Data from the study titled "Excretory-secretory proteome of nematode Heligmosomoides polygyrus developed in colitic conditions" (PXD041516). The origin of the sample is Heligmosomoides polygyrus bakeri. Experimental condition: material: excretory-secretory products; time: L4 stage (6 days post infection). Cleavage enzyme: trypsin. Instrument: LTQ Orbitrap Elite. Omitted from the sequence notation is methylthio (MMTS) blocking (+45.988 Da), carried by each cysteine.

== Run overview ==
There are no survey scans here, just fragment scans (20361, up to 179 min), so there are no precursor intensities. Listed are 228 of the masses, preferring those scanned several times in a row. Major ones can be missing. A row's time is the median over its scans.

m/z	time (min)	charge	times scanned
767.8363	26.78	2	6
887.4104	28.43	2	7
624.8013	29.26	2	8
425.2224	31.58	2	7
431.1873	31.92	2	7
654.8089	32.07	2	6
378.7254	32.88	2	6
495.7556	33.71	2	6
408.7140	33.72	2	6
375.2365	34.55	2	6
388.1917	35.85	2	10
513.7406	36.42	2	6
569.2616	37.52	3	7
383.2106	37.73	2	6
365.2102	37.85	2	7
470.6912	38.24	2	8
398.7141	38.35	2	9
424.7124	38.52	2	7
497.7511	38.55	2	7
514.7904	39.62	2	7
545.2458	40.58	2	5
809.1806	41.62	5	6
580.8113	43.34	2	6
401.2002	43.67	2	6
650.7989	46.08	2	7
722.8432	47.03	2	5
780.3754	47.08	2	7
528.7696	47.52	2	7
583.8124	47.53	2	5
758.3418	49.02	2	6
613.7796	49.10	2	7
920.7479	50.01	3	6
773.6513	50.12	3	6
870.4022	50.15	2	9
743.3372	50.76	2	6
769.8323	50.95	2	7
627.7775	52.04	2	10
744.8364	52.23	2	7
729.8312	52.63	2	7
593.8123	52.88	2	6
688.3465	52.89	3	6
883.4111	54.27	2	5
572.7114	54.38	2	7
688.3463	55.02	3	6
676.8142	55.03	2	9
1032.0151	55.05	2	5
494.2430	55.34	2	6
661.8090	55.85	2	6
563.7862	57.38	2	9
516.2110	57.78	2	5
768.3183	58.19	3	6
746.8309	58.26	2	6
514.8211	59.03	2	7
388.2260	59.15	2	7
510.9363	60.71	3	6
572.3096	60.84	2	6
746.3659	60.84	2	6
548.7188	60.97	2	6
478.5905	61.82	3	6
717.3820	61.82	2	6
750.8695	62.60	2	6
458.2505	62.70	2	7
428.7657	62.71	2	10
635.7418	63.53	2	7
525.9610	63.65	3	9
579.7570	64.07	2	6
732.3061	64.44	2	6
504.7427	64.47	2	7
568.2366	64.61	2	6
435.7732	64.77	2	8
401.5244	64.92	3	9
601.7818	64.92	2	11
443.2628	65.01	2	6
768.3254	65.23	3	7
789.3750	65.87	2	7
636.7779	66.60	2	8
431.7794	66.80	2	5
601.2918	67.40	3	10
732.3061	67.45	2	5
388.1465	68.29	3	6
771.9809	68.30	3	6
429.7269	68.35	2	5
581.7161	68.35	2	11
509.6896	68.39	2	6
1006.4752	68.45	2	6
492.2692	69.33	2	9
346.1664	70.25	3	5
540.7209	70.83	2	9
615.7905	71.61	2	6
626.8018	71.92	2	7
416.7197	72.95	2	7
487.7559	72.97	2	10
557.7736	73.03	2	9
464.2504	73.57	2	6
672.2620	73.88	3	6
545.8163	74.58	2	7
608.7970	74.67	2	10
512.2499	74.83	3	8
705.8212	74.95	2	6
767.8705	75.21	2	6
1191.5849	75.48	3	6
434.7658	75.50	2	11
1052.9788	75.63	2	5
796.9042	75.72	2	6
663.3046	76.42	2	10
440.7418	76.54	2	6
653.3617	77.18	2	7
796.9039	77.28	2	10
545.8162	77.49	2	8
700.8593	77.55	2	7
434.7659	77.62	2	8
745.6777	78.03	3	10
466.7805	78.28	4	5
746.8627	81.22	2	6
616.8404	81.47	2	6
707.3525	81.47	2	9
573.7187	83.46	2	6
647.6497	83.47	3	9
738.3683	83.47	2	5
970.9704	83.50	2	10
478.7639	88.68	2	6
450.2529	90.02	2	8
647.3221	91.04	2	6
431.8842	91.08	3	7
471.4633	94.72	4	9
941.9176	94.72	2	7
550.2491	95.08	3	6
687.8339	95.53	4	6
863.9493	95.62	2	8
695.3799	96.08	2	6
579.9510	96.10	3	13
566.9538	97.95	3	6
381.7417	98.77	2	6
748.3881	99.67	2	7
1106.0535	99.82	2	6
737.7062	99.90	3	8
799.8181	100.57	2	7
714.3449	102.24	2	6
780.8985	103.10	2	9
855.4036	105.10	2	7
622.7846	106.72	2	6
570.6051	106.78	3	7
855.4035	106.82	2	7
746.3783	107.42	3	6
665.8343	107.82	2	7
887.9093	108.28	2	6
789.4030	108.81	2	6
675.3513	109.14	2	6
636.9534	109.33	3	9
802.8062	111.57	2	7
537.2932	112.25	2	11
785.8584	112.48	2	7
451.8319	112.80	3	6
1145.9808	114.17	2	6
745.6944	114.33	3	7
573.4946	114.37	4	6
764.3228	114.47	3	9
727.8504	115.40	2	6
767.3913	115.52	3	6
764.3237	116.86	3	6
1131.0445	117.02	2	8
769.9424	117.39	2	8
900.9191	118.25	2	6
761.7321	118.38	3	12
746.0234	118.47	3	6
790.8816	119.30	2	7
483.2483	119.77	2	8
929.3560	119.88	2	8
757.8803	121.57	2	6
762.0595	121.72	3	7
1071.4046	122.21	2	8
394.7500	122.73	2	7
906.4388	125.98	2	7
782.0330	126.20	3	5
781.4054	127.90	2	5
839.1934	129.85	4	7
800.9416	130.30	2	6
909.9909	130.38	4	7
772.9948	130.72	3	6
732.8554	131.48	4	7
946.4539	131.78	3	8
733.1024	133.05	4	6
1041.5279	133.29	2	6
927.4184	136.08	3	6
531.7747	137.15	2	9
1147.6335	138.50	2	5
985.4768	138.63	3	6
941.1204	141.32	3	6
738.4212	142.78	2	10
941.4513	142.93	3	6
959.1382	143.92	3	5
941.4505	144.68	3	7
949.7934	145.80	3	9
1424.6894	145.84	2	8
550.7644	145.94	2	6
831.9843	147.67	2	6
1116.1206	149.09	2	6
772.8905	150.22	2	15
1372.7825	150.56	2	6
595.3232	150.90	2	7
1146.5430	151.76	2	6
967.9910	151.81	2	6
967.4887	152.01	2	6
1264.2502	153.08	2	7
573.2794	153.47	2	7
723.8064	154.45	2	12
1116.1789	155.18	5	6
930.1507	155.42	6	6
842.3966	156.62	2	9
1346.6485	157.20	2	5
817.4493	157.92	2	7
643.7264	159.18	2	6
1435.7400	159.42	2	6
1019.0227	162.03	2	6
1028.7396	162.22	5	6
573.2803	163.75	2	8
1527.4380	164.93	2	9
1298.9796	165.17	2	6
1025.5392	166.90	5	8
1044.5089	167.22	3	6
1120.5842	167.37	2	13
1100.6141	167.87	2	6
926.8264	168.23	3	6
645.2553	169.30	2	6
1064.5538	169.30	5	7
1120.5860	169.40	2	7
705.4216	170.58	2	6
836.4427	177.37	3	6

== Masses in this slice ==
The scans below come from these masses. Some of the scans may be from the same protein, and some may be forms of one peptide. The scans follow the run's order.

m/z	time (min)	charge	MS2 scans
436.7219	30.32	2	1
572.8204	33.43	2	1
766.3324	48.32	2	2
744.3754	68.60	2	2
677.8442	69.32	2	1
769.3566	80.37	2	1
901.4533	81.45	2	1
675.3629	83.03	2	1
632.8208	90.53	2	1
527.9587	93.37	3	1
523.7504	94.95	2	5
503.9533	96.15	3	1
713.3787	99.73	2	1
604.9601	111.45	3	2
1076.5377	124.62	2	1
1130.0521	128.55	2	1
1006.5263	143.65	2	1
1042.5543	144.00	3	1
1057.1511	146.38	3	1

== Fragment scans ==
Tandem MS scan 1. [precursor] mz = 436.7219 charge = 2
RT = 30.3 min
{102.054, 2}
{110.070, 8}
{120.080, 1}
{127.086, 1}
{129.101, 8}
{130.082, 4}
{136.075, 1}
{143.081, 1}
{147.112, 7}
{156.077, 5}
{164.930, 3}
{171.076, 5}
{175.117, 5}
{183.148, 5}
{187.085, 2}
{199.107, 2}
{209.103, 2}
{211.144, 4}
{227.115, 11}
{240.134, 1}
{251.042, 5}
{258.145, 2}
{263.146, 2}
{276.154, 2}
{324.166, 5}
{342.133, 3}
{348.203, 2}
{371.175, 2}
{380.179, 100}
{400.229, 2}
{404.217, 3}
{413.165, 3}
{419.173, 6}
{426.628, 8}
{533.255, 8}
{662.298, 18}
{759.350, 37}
Possible sequences: {"LPEDAAEK": "90%"}
Protein: DUF148 domain-containing protein (HPBE_LOCUS19694, A0A183GC29)
Peaks accounted for:
m/z 380.179: y7++
m/z 759.350: y7
m/z 662.298: y6
m/z 533.255: y5
m/z 129.101: y1-H2O
m/z 147.112: y1
m/z 183.148: a2
m/z 211.144: b2
m/z 413.165: int. PEDA
m/z 371.175: y7-H2O++
m/z 258.145: y2-H2O
m/z 276.154: y2
m/z 102.054: Imm-E
m/z 143.081: int. AA

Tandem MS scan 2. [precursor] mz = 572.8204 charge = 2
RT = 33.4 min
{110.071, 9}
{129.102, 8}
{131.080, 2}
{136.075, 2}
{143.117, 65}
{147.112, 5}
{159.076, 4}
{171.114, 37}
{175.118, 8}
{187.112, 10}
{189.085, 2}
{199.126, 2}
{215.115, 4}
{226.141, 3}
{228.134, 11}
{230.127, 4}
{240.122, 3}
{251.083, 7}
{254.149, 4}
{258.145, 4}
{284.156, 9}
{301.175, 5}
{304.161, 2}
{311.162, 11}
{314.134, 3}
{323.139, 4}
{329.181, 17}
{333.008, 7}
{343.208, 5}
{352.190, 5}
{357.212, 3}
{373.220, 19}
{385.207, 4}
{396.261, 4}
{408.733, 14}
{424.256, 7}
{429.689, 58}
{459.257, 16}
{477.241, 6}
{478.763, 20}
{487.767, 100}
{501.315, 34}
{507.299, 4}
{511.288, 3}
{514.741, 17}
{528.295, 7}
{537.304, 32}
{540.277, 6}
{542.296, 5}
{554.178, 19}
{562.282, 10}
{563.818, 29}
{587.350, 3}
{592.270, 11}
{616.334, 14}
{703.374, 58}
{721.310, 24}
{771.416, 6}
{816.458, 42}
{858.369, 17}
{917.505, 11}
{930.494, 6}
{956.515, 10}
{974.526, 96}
Possible sequences: {"AVGTLSDKPTR": "99%"}
Protein: Galectin (HPBE_LOCUS10476, A0A3P7ZLW5)
Peaks accounted for:
m/z 487.767: y9++
m/z 974.526: y9
m/z 143.117: a2
m/z 703.374: y6
m/z 816.458: y7
m/z 171.114: b2
m/z 501.315: y4
m/z 537.304: y10++
m/z 563.818: prec-H2O++
m/z 478.763: y9-H2O++
m/z 373.220: y3
m/z 329.181: b4
m/z 459.257: y8++
m/z 408.733: y7++
m/z 917.505: y8
m/z 228.134: b3
m/z 956.515: y9-H2O
m/z 175.118: y1
m/z 528.295: y10-H2O++
m/z 424.256: b5-H2O
m/z 352.190: y6++
m/z 258.145: int. VGT
m/z 159.076: int. GT
m/z 511.288: b6-H2O

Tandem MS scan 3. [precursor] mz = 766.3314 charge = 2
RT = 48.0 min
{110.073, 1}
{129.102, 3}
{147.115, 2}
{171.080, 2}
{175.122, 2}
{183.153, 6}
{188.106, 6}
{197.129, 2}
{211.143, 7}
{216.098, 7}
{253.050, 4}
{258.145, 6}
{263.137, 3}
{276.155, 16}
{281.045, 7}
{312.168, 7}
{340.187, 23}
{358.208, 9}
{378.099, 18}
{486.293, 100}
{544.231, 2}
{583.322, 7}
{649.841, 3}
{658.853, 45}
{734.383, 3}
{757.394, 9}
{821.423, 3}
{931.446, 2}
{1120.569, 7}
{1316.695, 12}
Possible sequences: no peptide assigned

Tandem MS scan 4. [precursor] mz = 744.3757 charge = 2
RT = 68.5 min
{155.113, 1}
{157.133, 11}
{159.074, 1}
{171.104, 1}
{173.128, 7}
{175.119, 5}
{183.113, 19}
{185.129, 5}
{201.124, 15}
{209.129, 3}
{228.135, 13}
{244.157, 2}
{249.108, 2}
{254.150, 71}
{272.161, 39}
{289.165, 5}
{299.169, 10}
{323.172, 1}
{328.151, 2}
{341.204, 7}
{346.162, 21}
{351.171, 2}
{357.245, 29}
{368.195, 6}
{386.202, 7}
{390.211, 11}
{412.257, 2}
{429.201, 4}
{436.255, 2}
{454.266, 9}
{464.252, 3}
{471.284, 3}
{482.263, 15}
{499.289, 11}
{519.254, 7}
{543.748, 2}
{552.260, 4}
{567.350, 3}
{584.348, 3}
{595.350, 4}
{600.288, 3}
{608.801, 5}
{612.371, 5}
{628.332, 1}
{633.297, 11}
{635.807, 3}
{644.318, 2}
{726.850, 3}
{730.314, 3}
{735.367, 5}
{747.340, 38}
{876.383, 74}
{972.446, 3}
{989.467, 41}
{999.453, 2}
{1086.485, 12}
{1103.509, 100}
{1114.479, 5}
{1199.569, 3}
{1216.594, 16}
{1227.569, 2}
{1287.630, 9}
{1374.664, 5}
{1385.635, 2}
Possible sequences: {"LSAINLENNETNR": "99%"}
Protein: Fructose-bisphosphate aldolase (HPBE_LOCUS19354, A0A3P8F538)
Peaks accounted for:
m/z 1103.509: y9
m/z 876.383: y7
m/z 254.150: b3-H2O
m/z 989.467: y8
m/z 272.161: b3
m/z 747.340: y6
m/z 183.113: b2-H2O
m/z 1216.594: y10
m/z 482.263: b5-NH3
m/z 201.124: b2
m/z 228.135: int. IN
m/z 1086.485: y9-NH3
m/z 157.133: int. AI-CO
m/z 390.211: y3
m/z 633.297: y5
m/z 499.289: b5
m/z 299.169: int. AIN
m/z 1287.630: y11
m/z 386.202: int. SAIN
m/z 173.128: a2
m/z 519.254: y4
m/z 289.165: y2
m/z 1374.664: y12
m/z 612.371: b6
m/z 608.801: y10++
m/z 175.119: y1
m/z 735.367: prec-H2O++
m/z 185.129: int. AI
m/z 552.260: y9++
m/z 595.350: b6-NH3
m/z 730.314: y6-NH3
m/z 600.288: y10-NH3++
m/z 972.446: y8-NH3
m/z 635.807: y11-NH3++
m/z 412.257: int. AINL
m/z 543.748: y9-NH3++
m/z 644.318: y11++

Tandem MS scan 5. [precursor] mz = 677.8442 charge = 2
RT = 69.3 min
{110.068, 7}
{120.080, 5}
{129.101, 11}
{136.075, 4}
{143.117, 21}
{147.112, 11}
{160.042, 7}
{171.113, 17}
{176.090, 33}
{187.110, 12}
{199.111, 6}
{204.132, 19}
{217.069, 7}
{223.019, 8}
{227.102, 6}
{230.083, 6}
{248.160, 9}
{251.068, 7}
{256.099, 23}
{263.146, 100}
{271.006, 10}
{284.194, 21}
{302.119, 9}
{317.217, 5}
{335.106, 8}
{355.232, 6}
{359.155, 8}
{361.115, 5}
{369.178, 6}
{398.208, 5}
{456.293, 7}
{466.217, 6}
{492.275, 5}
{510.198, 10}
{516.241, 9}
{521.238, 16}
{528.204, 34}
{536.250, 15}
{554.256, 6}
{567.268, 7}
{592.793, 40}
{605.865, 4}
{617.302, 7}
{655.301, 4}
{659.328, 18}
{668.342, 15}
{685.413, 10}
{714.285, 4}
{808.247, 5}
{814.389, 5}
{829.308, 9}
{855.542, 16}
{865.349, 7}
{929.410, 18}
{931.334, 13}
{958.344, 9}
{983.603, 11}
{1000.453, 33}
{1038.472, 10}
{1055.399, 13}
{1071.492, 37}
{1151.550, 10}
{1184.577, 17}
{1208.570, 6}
Possible sequences: {"GILAADESTGTIGK plus a sodium ion in place of a proton (+21.982 Da), site not determined": "90%"}
Protein: Fructose-bisphosphate aldolase (HPBE_LOCUS19354, A0A3P8F538)
Peaks accounted for:
m/z 592.793: y12++
m/z 1071.492: y11
m/z 1000.453: y10
m/z 284.194: b3
m/z 143.117: a2
m/z 204.132: y2
m/z 929.410: y9
m/z 171.113: b2
m/z 1184.577: y12
m/z 536.250: y11++
m/z 187.110: y2-NH3
m/z 147.112: y1
m/z 129.101: y1-H2O
m/z 1038.472: b11
m/z 1151.550: b12
m/z 1208.570: b13
m/z 355.232: b4
m/z 814.389: y8
m/z 317.217: y3

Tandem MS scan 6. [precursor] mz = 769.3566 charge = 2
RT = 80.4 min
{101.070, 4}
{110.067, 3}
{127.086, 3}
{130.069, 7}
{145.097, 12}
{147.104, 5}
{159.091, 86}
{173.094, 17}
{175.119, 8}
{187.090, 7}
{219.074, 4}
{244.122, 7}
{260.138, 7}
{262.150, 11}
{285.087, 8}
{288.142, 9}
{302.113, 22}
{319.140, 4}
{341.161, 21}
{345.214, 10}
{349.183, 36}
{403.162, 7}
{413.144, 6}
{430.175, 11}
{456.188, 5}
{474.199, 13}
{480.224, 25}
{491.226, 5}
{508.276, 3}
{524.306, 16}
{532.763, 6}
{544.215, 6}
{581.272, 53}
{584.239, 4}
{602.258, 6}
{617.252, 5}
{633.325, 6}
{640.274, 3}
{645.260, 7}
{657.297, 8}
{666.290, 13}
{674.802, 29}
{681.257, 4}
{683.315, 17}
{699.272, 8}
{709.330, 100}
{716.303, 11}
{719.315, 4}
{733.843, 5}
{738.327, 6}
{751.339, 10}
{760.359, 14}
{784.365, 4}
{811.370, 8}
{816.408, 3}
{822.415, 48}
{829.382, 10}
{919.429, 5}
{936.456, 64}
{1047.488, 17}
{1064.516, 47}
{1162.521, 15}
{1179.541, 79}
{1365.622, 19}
Possible sequences: {"ATWDQNIQTMSSR": "99%"}
Protein: Aspartate aminotransferase (HPBE_LOCUS6469, A0A183FI07)
Peaks accounted for:
m/z 709.330: y6
m/z 159.091: Imm-W
m/z 1179.541: y10
m/z 936.456: y8
m/z 581.272: y5
m/z 822.415: y7
m/z 1064.516: y9
m/z 349.183: y3
m/z 674.802: y11-NH3++
m/z 480.224: y4
m/z 302.113: int. WD
m/z 341.161: b3-H2O
m/z 1365.622: y11
m/z 173.094: b2
m/z 1047.488: y9-NH3
m/z 683.315: y11++
m/z 1162.521: y10-NH3
m/z 760.359: prec-H2O++
m/z 474.199: b4
m/z 145.097: a2
m/z 262.150: y2
m/z 430.175: int. WDQ
m/z 716.303: b6
m/z 829.382: b7
m/z 699.272: b6-NH3
m/z 175.119: y1
m/z 811.370: b7-H2O
m/z 403.162: int. TWD
m/z 544.215: int. WDQN
m/z 532.763: y9++
m/z 602.258: b5
m/z 733.843: y12++
m/z 919.429: y8-NH3
m/z 456.188: b4-H2O
m/z 101.070: Imm-Q

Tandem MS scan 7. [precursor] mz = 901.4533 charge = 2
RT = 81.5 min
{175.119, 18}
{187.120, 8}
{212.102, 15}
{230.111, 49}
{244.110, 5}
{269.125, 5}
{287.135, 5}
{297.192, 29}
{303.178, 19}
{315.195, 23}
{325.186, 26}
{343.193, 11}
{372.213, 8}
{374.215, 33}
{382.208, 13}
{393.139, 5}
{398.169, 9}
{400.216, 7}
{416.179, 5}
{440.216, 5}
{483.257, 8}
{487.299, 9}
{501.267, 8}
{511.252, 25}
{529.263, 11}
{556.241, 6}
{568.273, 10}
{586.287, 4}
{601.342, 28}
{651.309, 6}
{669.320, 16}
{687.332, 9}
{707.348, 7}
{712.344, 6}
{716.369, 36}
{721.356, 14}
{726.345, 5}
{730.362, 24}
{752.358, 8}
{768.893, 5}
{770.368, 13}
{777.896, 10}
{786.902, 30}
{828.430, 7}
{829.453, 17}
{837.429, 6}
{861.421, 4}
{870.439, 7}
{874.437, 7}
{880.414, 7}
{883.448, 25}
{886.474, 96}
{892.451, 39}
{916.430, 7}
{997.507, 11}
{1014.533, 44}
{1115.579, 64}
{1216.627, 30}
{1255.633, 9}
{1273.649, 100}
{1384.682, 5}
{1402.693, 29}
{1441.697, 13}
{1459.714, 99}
Possible sequences: {"AGTIGEGTTQGLDNLAQR": "99%"}
Protein: Fructose-bisphosphate aldolase (HPBE_LOCUS19354, A0A3P8F538)
Peaks accounted for:
m/z 1273.649: y12
m/z 1459.714: y14
m/z 886.474: y8
m/z 1115.579: y10
m/z 230.111: b3
m/z 1014.533: y9
m/z 892.451: prec-H2O++
m/z 716.369: y6
m/z 374.215: y3
m/z 786.902: y15++
m/z 1216.627: y11
m/z 1402.693: y13
m/z 601.342: y5
m/z 325.186: b4-H2O
m/z 511.252: b6-H2O
m/z 730.362: y14++
m/z 303.178: y2
m/z 175.119: y1
m/z 829.453: y7
m/z 669.320: b8-H2O
m/z 212.102: b3-H2O
m/z 721.356: y14-H2O++
m/z 1441.697: y14-H2O
m/z 770.368: b9-H2O
m/z 382.208: b5-H2O
m/z 529.263: b6
m/z 997.507: y9-NH3
m/z 568.273: b7-H2O
m/z 777.896: y15-H2O++
m/z 1255.633: y12-H2O
m/z 487.299: y4
m/z 687.332: b8
m/z 501.267: a6
m/z 400.216: b5
m/z 916.430: b10
m/z 837.429: y16++
m/z 269.125: int. TQG-H2O
m/z 287.135: int. TQG
m/z 1384.682: y13-H2O
m/z 586.287: b7

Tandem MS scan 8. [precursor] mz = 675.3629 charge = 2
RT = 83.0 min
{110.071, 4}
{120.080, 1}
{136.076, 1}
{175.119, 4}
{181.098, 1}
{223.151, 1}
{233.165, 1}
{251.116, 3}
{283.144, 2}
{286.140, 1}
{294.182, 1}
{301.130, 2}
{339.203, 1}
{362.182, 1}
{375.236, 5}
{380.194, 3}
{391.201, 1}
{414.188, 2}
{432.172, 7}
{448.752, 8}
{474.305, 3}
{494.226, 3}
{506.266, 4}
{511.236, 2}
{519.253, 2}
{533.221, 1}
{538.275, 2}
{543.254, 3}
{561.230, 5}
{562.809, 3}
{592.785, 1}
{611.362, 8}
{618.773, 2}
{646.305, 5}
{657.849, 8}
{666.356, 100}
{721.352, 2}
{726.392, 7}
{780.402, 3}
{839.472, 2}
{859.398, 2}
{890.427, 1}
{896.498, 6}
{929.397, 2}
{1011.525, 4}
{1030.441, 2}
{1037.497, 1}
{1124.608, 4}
Possible sequences: {"QPLDGIDHVSIR": "99%"}
Protein: Galectin (HPBE_LOCUS10476, A0A3P7ZLW5)
Peaks accounted for:
m/z 666.356: prec-H2O++
m/z 448.752: y8++
m/z 611.362: y5
m/z 726.392: y6
m/z 896.498: y8
m/z 375.236: y3
m/z 1124.608: y10
m/z 1011.525: y9
m/z 506.266: y9++
m/z 175.119: y1
m/z 110.071: Imm-H
m/z 494.226: b5-NH3
m/z 474.305: y4
m/z 562.809: y10++
m/z 721.352: b7-H2O
m/z 859.398: b8-NH3
m/z 839.472: y7
m/z 286.140: int. LDG
m/z 339.203: b3

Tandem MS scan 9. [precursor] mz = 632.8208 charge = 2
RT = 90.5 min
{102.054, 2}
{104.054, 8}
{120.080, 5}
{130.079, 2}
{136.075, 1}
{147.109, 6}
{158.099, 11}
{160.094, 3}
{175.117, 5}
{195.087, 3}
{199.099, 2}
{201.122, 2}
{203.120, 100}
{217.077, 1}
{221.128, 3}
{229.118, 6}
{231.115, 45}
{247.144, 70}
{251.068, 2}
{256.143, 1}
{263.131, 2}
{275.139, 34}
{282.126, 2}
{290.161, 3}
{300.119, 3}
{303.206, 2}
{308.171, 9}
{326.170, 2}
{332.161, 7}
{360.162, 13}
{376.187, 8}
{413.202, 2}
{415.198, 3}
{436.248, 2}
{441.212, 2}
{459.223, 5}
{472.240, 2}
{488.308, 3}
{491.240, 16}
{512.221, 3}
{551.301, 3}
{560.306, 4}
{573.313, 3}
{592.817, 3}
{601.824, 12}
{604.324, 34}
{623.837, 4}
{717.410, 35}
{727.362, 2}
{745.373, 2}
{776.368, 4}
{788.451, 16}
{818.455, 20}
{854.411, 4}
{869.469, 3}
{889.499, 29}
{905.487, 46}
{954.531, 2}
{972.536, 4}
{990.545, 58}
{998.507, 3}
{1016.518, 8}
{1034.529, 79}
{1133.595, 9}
Possible sequences: {"MVESTIINMAR": "99%"}
Protein: DUF4129 domain-containing protein (A0A183FBP2)
Peaks accounted for:
m/z 203.120: a2
m/z 1034.529: y9
m/z 905.487: y8
m/z 231.115: b2
m/z 717.410: y6
m/z 604.324: y5
m/z 818.455: y7
m/z 491.240: y4
m/z 360.162: b3
m/z 1133.595: y10
m/z 1016.518: y9-H2O
m/z 104.054: Imm-M
m/z 332.161: a3
m/z 229.118: int. VE
m/z 175.117: y1
m/z 201.122: int. VE-CO
m/z 102.054: Imm-E

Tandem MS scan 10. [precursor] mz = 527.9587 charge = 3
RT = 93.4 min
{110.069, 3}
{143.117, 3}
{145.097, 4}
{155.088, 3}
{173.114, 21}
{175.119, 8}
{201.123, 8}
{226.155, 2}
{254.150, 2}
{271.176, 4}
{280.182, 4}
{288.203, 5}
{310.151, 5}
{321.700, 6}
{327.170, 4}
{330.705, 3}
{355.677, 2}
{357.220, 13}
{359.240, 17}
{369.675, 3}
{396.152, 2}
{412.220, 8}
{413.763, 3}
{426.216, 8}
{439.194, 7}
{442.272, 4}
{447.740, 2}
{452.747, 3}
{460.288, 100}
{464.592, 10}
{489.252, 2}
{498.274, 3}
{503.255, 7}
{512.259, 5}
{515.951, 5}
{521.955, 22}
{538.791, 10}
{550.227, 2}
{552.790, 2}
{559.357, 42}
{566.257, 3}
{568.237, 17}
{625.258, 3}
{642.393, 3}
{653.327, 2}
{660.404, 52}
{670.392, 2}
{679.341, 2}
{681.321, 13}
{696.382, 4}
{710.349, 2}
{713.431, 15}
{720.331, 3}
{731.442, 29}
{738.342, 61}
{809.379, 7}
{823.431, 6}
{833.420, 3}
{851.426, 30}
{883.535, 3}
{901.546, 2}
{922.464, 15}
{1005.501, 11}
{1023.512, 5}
Possible sequences: {"ATHEEIGLATVTALR": "99%"}
Protein: Fructose-bisphosphate aldolase (HPBE_LOCUS19354, A0A3P8F538)
Peaks accounted for:
m/z 460.288: y4
m/z 738.342: b7
m/z 660.404: y6
m/z 559.357: y5
m/z 851.426: b8
m/z 731.442: y7
m/z 521.955: prec-H2O+++
m/z 568.237: b5
m/z 359.240: y3
m/z 922.464: b9
m/z 713.431: y7-H2O
m/z 357.220: y7-H2O++
m/z 681.321: b6
m/z 1005.501: b10-H2O
m/z 426.216: b8++
m/z 175.119: y1
m/z 201.123: int. TV
m/z 503.255: b10-H2O++
m/z 439.194: b4
m/z 823.431: a8
m/z 321.700: y6-H2O++
m/z 1023.512: b10
m/z 310.151: b3
m/z 512.259: b10++
m/z 288.203: y2
m/z 271.176: y2-NH3
m/z 280.182: y5++
m/z 442.272: y4-H2O
m/z 145.097: a2
m/z 696.382: y13-H2O++
m/z 720.331: b7-H2O
m/z 883.535: y9-H2O
m/z 369.675: b7++
m/z 413.763: y8-H2O++
m/z 642.393: y6-H2O
m/z 330.705: y6++
m/z 833.420: b8-H2O
m/z 710.349: a7
m/z 653.327: a6
m/z 396.152: int. HEE
m/z 901.546: y9
m/z 552.790: b11-H2O++
m/z 550.227: b5-H2O

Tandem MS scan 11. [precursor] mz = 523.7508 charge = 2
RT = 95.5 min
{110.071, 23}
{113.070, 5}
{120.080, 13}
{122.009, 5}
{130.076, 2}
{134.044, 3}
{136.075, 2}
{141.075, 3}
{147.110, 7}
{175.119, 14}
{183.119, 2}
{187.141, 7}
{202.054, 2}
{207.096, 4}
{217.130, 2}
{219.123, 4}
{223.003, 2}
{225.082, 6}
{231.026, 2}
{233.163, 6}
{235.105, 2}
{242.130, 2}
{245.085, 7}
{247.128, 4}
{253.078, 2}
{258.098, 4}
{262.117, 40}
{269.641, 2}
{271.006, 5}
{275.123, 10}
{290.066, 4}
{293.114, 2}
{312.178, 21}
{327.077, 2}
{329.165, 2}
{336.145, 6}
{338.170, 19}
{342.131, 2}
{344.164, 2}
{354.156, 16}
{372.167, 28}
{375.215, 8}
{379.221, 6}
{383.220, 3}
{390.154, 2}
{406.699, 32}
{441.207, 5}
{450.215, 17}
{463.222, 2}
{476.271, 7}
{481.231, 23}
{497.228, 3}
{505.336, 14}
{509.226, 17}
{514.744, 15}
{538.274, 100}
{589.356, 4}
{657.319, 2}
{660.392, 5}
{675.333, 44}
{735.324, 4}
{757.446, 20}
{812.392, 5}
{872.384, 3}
Possible sequences: no reliable match

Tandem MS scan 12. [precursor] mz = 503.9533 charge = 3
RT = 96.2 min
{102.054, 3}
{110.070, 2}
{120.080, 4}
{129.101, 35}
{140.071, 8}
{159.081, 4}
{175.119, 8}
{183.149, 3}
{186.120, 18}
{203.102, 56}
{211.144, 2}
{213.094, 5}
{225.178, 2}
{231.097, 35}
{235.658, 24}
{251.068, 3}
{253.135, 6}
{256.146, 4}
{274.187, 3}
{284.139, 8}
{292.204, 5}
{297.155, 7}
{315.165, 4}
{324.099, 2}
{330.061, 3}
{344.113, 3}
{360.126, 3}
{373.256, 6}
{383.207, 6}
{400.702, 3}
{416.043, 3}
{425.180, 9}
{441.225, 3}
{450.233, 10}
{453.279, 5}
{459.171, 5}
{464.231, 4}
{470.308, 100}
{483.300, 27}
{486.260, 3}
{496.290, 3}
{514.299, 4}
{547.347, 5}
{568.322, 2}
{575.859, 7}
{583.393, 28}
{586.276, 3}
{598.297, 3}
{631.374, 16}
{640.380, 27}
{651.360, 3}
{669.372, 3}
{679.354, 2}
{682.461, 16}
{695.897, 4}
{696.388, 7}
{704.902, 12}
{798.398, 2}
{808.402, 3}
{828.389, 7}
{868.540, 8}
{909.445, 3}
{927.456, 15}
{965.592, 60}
Possible sequences: {"TEEGKPWVLPVVR": "99%"}
Protein: Aspartate aminotransferase (HPBE_LOCUS6469, A0A183FI07)
Peaks accounted for:
m/z 470.308: y4
m/z 965.592: y8
m/z 203.102: a2
m/z 231.097: b2
m/z 583.393: y5
m/z 640.380: y11++
m/z 483.300: y8++
m/z 235.658: y4++
m/z 631.374: y11-H2O++
m/z 682.461: y6
m/z 927.456: b8
m/z 704.902: y12++
m/z 175.119: y1
m/z 284.139: int. PW
m/z 868.540: y7
m/z 828.389: b7
m/z 575.859: y10++
m/z 297.155: int. EGK-H2O
m/z 696.388: y12-NH3++
m/z 383.207: int. PWV
m/z 373.256: y3
m/z 547.347: y9++
m/z 453.279: y4-NH3
m/z 695.897: y12-H2O++
m/z 315.165: int. EGK
m/z 256.146: int. PW-CO
m/z 464.231: b8++
m/z 183.149: int. LP-CO
m/z 909.445: b8-H2O
m/z 496.290: int. PWVL
m/z 274.187: y2
m/z 102.054: Imm-E
m/z 211.144: int. LP

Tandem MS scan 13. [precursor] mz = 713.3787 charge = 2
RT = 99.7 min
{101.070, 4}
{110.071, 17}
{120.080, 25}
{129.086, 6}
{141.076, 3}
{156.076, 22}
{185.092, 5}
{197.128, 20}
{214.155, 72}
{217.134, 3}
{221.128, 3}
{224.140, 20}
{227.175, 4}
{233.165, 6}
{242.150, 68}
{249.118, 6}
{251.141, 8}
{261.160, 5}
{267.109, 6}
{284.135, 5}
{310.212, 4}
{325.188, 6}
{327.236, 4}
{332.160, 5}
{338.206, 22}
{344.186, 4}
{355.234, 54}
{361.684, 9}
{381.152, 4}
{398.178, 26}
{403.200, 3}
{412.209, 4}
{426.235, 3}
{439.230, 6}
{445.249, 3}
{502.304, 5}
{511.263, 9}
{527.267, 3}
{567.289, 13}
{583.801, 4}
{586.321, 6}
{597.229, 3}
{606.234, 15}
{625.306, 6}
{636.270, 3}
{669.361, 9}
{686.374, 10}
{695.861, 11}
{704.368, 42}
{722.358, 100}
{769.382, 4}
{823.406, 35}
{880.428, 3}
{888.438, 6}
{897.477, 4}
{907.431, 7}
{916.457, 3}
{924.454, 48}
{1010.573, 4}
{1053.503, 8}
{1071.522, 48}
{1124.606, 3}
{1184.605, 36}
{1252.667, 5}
Possible sequences: {"QLLFTTPNINQH": "99%"}
Protein: Fructose-bisphosphate aldolase (HPBE_LOCUS19354, A0A3P8F538)
Peaks accounted for:
m/z 722.358: y6
m/z 214.155: a2
m/z 242.150: b2
m/z 355.234: b3
m/z 1071.522: y9
m/z 924.454: y8
m/z 704.368: prec-H2O++
m/z 1184.605: y10
m/z 823.406: y7
m/z 398.178: y3
m/z 120.080: Imm-F
m/z 338.206: b3-NH3
m/z 156.076: y1
m/z 224.140: b2-H2O
m/z 110.071: Imm-H
m/z 567.289: int. PNINQ
m/z 361.684: y6++
m/z 511.263: y4
m/z 1053.503: y9-H2O
m/z 907.431: y8-NH3
m/z 439.230: int. PNIN
m/z 267.109: y2-NH3
m/z 586.321: b5-NH3
m/z 625.306: y5
m/z 233.165: int. LF-CO
m/z 325.188: int. PNI
m/z 284.135: y2
m/z 261.160: int. LF
m/z 502.304: b4
m/z 1252.667: b11-H2O
m/z 381.152: y3-NH3
m/z 412.209: y7++
m/z 101.070: a1
m/z 897.477: b8-H2O
m/z 583.801: y10-H2O++
m/z 327.236: a3
m/z 227.175: int. LL
m/z 1010.573: b9-H2O
m/z 1124.606: b10-H2O
m/z 426.235: int. TPNI
m/z 403.200: y7-H2O++

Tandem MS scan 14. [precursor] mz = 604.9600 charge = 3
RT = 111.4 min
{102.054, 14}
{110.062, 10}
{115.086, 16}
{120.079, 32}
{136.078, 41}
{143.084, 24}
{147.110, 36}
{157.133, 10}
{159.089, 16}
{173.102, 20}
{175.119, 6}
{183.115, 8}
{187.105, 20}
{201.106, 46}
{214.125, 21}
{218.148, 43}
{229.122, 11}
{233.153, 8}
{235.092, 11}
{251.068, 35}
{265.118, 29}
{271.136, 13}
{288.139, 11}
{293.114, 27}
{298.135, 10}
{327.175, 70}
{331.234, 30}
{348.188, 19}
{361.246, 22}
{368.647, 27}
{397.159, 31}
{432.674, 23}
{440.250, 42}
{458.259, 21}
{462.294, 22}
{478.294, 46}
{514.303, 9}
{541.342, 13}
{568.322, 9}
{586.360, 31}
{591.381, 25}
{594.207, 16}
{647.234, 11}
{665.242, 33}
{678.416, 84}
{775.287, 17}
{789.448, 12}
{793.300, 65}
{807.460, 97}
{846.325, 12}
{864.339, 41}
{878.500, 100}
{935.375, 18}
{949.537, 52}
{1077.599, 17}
Possible sequences: {"YEGEDAAGAAAESLFIAK": "99%"}
Protein: Fructose-bisphosphate aldolase (HPBE_LOCUS19354, A0A3P8F538)
Peaks accounted for:
m/z 878.500: y8
m/z 807.460: y7
m/z 678.416: y6
m/z 793.300: b8
m/z 949.537: y9
m/z 478.294: y4
m/z 218.148: y2
m/z 864.339: b9
m/z 136.078: Imm-Y
m/z 147.110: y1
m/z 665.242: b6
m/z 120.079: Imm-F
m/z 331.234: y3
m/z 265.118: a2
m/z 293.114: b2
m/z 591.381: y5
m/z 935.375: b10
m/z 1077.599: y11
m/z 775.287: b8-H2O
m/z 594.207: b5
m/z 102.054: Imm-E
m/z 789.448: y7-H2O
m/z 846.325: b9-H2O
m/z 647.234: b6-H2O

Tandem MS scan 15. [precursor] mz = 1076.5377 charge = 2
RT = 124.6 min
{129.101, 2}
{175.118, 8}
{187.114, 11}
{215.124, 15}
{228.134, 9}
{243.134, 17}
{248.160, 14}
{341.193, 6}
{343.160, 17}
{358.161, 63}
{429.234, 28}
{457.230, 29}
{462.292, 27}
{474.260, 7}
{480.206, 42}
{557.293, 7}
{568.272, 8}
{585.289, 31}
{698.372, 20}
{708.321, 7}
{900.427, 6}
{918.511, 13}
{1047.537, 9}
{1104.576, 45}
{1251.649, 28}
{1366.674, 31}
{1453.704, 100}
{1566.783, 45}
Possible sequences: {"LEDVQLSDFGEVEEVTITK as its M+1 isotope": "99%"}
Protein: Heat shock protein 60 (HPBE_LOCUS7351, A0A183FJW2)
Peaks accounted for:
m/z 1453.704: y13
m/z 358.161: b3
m/z 1566.783: y14
m/z 1104.576: y10
m/z 585.289: b5
m/z 1366.674: y12
m/z 457.230: b4
m/z 1251.649: y11
m/z 429.234: a4
m/z 462.292: y4
m/z 698.372: b6
m/z 343.160: int. DVQ
m/z 243.134: b2
m/z 248.160: y2
m/z 918.511: y8
m/z 228.134: int. VQ
m/z 557.293: a5
m/z 900.427: b8
m/z 129.101: y1-H2O

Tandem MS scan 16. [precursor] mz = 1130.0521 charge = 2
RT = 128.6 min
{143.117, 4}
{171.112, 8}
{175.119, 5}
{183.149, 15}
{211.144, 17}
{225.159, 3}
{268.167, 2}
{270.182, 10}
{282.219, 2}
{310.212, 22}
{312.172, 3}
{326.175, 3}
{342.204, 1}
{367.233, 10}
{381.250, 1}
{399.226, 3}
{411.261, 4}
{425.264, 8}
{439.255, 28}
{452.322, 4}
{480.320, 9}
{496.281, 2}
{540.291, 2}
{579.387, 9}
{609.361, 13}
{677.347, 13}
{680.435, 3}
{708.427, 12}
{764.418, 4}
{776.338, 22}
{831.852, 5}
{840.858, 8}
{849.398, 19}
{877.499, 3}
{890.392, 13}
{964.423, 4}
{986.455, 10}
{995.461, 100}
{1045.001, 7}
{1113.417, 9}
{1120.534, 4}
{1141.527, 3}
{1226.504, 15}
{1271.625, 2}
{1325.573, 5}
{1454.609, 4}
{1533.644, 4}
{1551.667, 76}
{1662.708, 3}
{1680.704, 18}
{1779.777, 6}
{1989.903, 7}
Possible sequences: {"GLVPIVEPEVLCDGDHDLHR": "99%"}
Protein: Fructose-bisphosphate aldolase (HPBE_LOCUS19354, A0A3P8F538)
Peaks accounted for:
m/z 995.461: y17++
m/z 1551.667: y13
m/z 439.255: int. PIVE
m/z 310.212: int. LVP
m/z 776.338: y13++
m/z 849.398: y7
m/z 1680.704: y14
m/z 211.144: int. PI
m/z 183.149: int. PI-CO
m/z 1226.504: y10
m/z 890.392: y15++
m/z 677.347: y5
m/z 708.427: b7
m/z 986.455: y17-H2O++
m/z 270.182: b3
m/z 367.233: b4
m/z 480.320: b5
m/z 1113.417: y9
m/z 579.387: b6
m/z 840.858: y14++
m/z 425.264: y3
m/z 171.112: b2
m/z 1045.001: y18++
m/z 1989.903: y17
m/z 1779.777: y15
m/z 1325.573: y11
m/z 175.119: y1
m/z 831.852: y14-H2O++
m/z 1454.609: y12
m/z 1533.644: y13-H2O
m/z 143.117: a2
m/z 452.322: a5
m/z 964.423: y8
m/z 680.435: a7
m/z 1662.708: y14-H2O
m/z 540.291: y4
m/z 342.204: int. IVE

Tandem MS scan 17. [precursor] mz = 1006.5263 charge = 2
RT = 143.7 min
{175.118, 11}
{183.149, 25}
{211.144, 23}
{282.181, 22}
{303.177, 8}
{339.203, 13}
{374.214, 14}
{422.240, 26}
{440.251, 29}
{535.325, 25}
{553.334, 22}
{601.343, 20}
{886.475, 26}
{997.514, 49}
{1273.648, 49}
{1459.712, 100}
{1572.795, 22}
Relative to scan 7, this peptide measures about 210.15 Da heavier. Recurring here: that scan's y1, y2, y3, y5, y8, y12 and y14. Shifted by that mass: scan 7's b3 to 440.251 (b5 here).
Possible sequences: {"PLAGTIGEGTTQGLDNLAQR": "99%"}
Protein: Fructose-bisphosphate aldolase (HPBE_LOCUS19354, A0A3P8F538)
Peaks accounted for:
m/z 1459.712: y14
m/z 997.514: prec-H2O++
m/z 1273.648: y12
m/z 440.251: b5
m/z 422.240: b5-H2O
m/z 886.475: y8
m/z 183.149: a2
m/z 535.325: b6-H2O
m/z 211.144: b2
m/z 1572.795: y15
m/z 282.181: b3
m/z 553.334: b6
m/z 601.343: y5
m/z 374.214: y3
m/z 339.203: b4
m/z 175.118: y1
m/z 303.177: y2

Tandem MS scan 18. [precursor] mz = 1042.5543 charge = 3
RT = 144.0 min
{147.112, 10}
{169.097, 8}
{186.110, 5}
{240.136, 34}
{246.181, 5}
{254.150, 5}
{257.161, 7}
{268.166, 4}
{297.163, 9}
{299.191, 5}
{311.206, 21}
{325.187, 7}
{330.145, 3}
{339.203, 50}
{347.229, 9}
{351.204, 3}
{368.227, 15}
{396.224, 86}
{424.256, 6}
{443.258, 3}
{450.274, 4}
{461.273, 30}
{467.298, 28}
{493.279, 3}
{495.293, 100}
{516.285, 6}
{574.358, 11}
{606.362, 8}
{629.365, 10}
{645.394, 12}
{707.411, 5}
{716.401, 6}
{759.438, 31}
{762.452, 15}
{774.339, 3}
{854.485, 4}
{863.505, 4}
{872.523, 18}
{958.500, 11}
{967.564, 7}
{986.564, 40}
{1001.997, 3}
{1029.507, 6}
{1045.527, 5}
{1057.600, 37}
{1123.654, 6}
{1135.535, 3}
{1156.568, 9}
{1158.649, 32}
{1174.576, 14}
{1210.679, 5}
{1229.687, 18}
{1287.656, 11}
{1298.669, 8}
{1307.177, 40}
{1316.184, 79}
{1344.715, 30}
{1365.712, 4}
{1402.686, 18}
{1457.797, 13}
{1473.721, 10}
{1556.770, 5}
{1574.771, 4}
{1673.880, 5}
Possible sequences: {"GVPAAVPGITFLSGGQSELDATANLNAINTVK": "99%"}
Protein: Fructose-bisphosphate aldolase (HPBE_LOCUS19354, A0A3P8F538)
Peaks accounted for:
m/z 495.293: b6
m/z 396.224: b5
m/z 1316.184: y26++
m/z 339.203: int. VPAA
m/z 1307.177: y26-H2O++
m/z 986.564: y9
m/z 1057.600: y10
m/z 240.136: int. PAA
m/z 1158.649: y11
m/z 759.438: y7
m/z 461.273: y4
m/z 1344.715: y13
m/z 467.298: a6
m/z 1229.687: y12
m/z 872.523: y8
m/z 762.452: b9
m/z 368.227: a5
m/z 1457.797: y14
m/z 645.394: y6
m/z 958.500: y19++
m/z 574.358: y5
m/z 147.112: y1
m/z 629.365: int. PGITFL
m/z 347.229: y3
m/z 169.097: int. PA
m/z 325.187: b4
m/z 1123.654: b12
m/z 516.285: int. PGITF
m/z 1210.679: b13
m/z 254.150: b3
m/z 246.181: y2
m/z 1673.880: y16
m/z 1365.712: y27++
m/z 268.166: int. VPA
m/z 863.505: b10
m/z 443.258: y4-H2O
m/z 493.279: int. PAAVPG

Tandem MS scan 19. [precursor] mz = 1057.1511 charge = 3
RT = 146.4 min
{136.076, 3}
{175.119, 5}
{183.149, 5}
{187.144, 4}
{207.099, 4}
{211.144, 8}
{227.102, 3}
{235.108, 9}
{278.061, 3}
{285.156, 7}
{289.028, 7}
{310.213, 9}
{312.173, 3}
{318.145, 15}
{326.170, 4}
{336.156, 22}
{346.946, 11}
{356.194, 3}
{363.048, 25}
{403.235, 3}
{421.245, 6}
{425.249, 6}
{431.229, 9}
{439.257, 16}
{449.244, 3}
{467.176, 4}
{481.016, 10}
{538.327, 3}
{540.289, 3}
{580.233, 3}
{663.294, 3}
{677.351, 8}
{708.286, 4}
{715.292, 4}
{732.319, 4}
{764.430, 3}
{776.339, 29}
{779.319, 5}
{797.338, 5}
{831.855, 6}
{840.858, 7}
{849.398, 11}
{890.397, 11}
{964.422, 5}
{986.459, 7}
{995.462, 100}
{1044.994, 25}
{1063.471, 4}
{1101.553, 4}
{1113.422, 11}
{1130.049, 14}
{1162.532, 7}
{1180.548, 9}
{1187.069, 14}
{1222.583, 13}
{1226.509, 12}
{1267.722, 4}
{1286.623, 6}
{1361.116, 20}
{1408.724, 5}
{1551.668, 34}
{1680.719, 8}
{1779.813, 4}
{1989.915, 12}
Relative to scan 16, this peptide measures about 910.34 Da heavier. Recurring here: that scan's y13, y13++, y14, y14++, y15++, y17, y17++ and y18++. Moved by the same mass: scan 16's b3 to 1180.548 (b11 here).
Possible sequences: {"YATICQANGLVPIVEPEVLCDGDHDLHR": "90%"}
Protein: Fructose-bisphosphate aldolase (HPBE_LOCUS19354, A0A3P8F538)
Peaks accounted for:
m/z 995.462: y17++
m/z 1551.668: y13
m/z 776.339: y13++
m/z 1044.994: y18++
m/z 336.156: b3
m/z 1361.116: y24++
m/z 439.257: int. PIVE
m/z 318.145: b3-H2O
m/z 1187.069: y21++
m/z 1130.049: y20++
m/z 1222.583: y22++
m/z 1989.915: y17
m/z 1226.509: y10
m/z 849.398: y7
m/z 1113.422: y9
m/z 890.397: y15++
m/z 235.108: b2
m/z 310.213: int. LVP
m/z 1180.548: b11
m/z 431.229: b4-H2O
m/z 677.351: y5
m/z 1680.719: y14
m/z 211.144: int. PI
m/z 986.459: y17-H2O++
m/z 840.858: y14++
m/z 285.156: int. NGL
m/z 1162.532: b11-H2O
m/z 421.245: a4
m/z 831.855: y14-H2O++
m/z 1286.623: y23++
m/z 183.149: int. PI-CO
m/z 964.422: y8
m/z 797.338: b7
m/z 175.119: y1
m/z 779.319: b7-H2O
m/z 1063.471: b10-H2O
m/z 708.286: b6-H2O
m/z 1101.553: y19++
m/z 326.170: int. VEP
m/z 278.061: int. CQ
m/z 663.294: y11++
m/z 540.289: y4
m/z 580.233: b5-H2O
m/z 136.076: Imm-Y
m/z 227.102: int. EP
m/z 356.194: int. ANGL
m/z 312.173: y2
m/z 449.244: b4

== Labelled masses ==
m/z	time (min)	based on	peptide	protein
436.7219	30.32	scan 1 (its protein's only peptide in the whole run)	LPEDAAEK	DUF148 domain-containing protein (A0A183GC29) (rests on one peptide)
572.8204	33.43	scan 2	AVGTLSDKPTR	Galectin (A0A3P7ZLW5)
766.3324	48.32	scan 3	no label	-
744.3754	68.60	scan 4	LSAINLENNETNR	Fructose-bisphosphate aldolase (A0A3P8F538)
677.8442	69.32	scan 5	GILAADESTGTIGK plus a sodium ion in place of a proton (+21.982 Da), site not determined	Fructose-bisphosphate aldolase (A0A3P8F538)
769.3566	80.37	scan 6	ATWDQNIQTMSSR	Aspartate aminotransferase (A0A183FI07)
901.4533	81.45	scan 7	AGTIGEGTTQGLDNLAQR	Fructose-bisphosphate aldolase (A0A3P8F538)
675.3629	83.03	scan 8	QPLDGIDHVSIR	Galectin (A0A3P7ZLW5)
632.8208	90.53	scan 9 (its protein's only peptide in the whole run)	MVESTIINMAR	DUF4129 domain-containing protein (A0A183FBP2) (rests on one peptide)
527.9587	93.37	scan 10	ATHEEIGLATVTALR	Fructose-bisphosphate aldolase (A0A3P8F538)
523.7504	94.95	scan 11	no label	-
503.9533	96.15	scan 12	TEEGKPWVLPVVR	Aspartate aminotransferase (A0A183FI07)
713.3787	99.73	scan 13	QLLFTTPNINQH	Fructose-bisphosphate aldolase (A0A3P8F538)
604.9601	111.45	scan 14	YEGEDAAGAAAESLFIAK	Fructose-bisphosphate aldolase (A0A3P8F538)
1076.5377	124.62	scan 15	LEDVQLSDFGEVEEVTITK as its M+1 isotope	Heat shock protein 60 (A0A183FJW2)
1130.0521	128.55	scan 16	GLVPIVEPEVLCDGDHDLHR	Fructose-bisphosphate aldolase (A0A3P8F538)
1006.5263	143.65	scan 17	PLAGTIGEGTTQGLDNLAQR	Fructose-bisphosphate aldolase (A0A3P8F538)
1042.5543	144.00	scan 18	GVPAAVPGITFLSGGQSELDATANLNAINTVK	Fructose-bisphosphate aldolase (A0A3P8F538)
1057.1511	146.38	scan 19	YATICQANGLVPIVEPEVLCDGDHDLHR	Fructose-bisphosphate aldolase (A0A3P8F538)

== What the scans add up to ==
- Scans 2 and 8: 2 peptides of Galectin (HPBE_LOCUS10476, A0A3P7ZLW5). These scans cover residues 49-59 and 145-156 of its 317 residues.
- Scans 4, 5, 7, 10, 13, 14, 16, 17, 18 and 19: 10 peptides of Fructose-bisphosphate aldolase (HPBE_LOCUS19354, A0A3P8F538). These scans cover residues 33-46, 48-60, 65-76, 118-137, 152-179, 222-236, 238-269 and 321-338 of its 341 residues.
- Scans 6 and 12: 2 peptides of Aspartate aminotransferase (HPBE_LOCUS6469, A0A183FI07). These scans cover residues 40-52 and 310-322 of its 408 residues.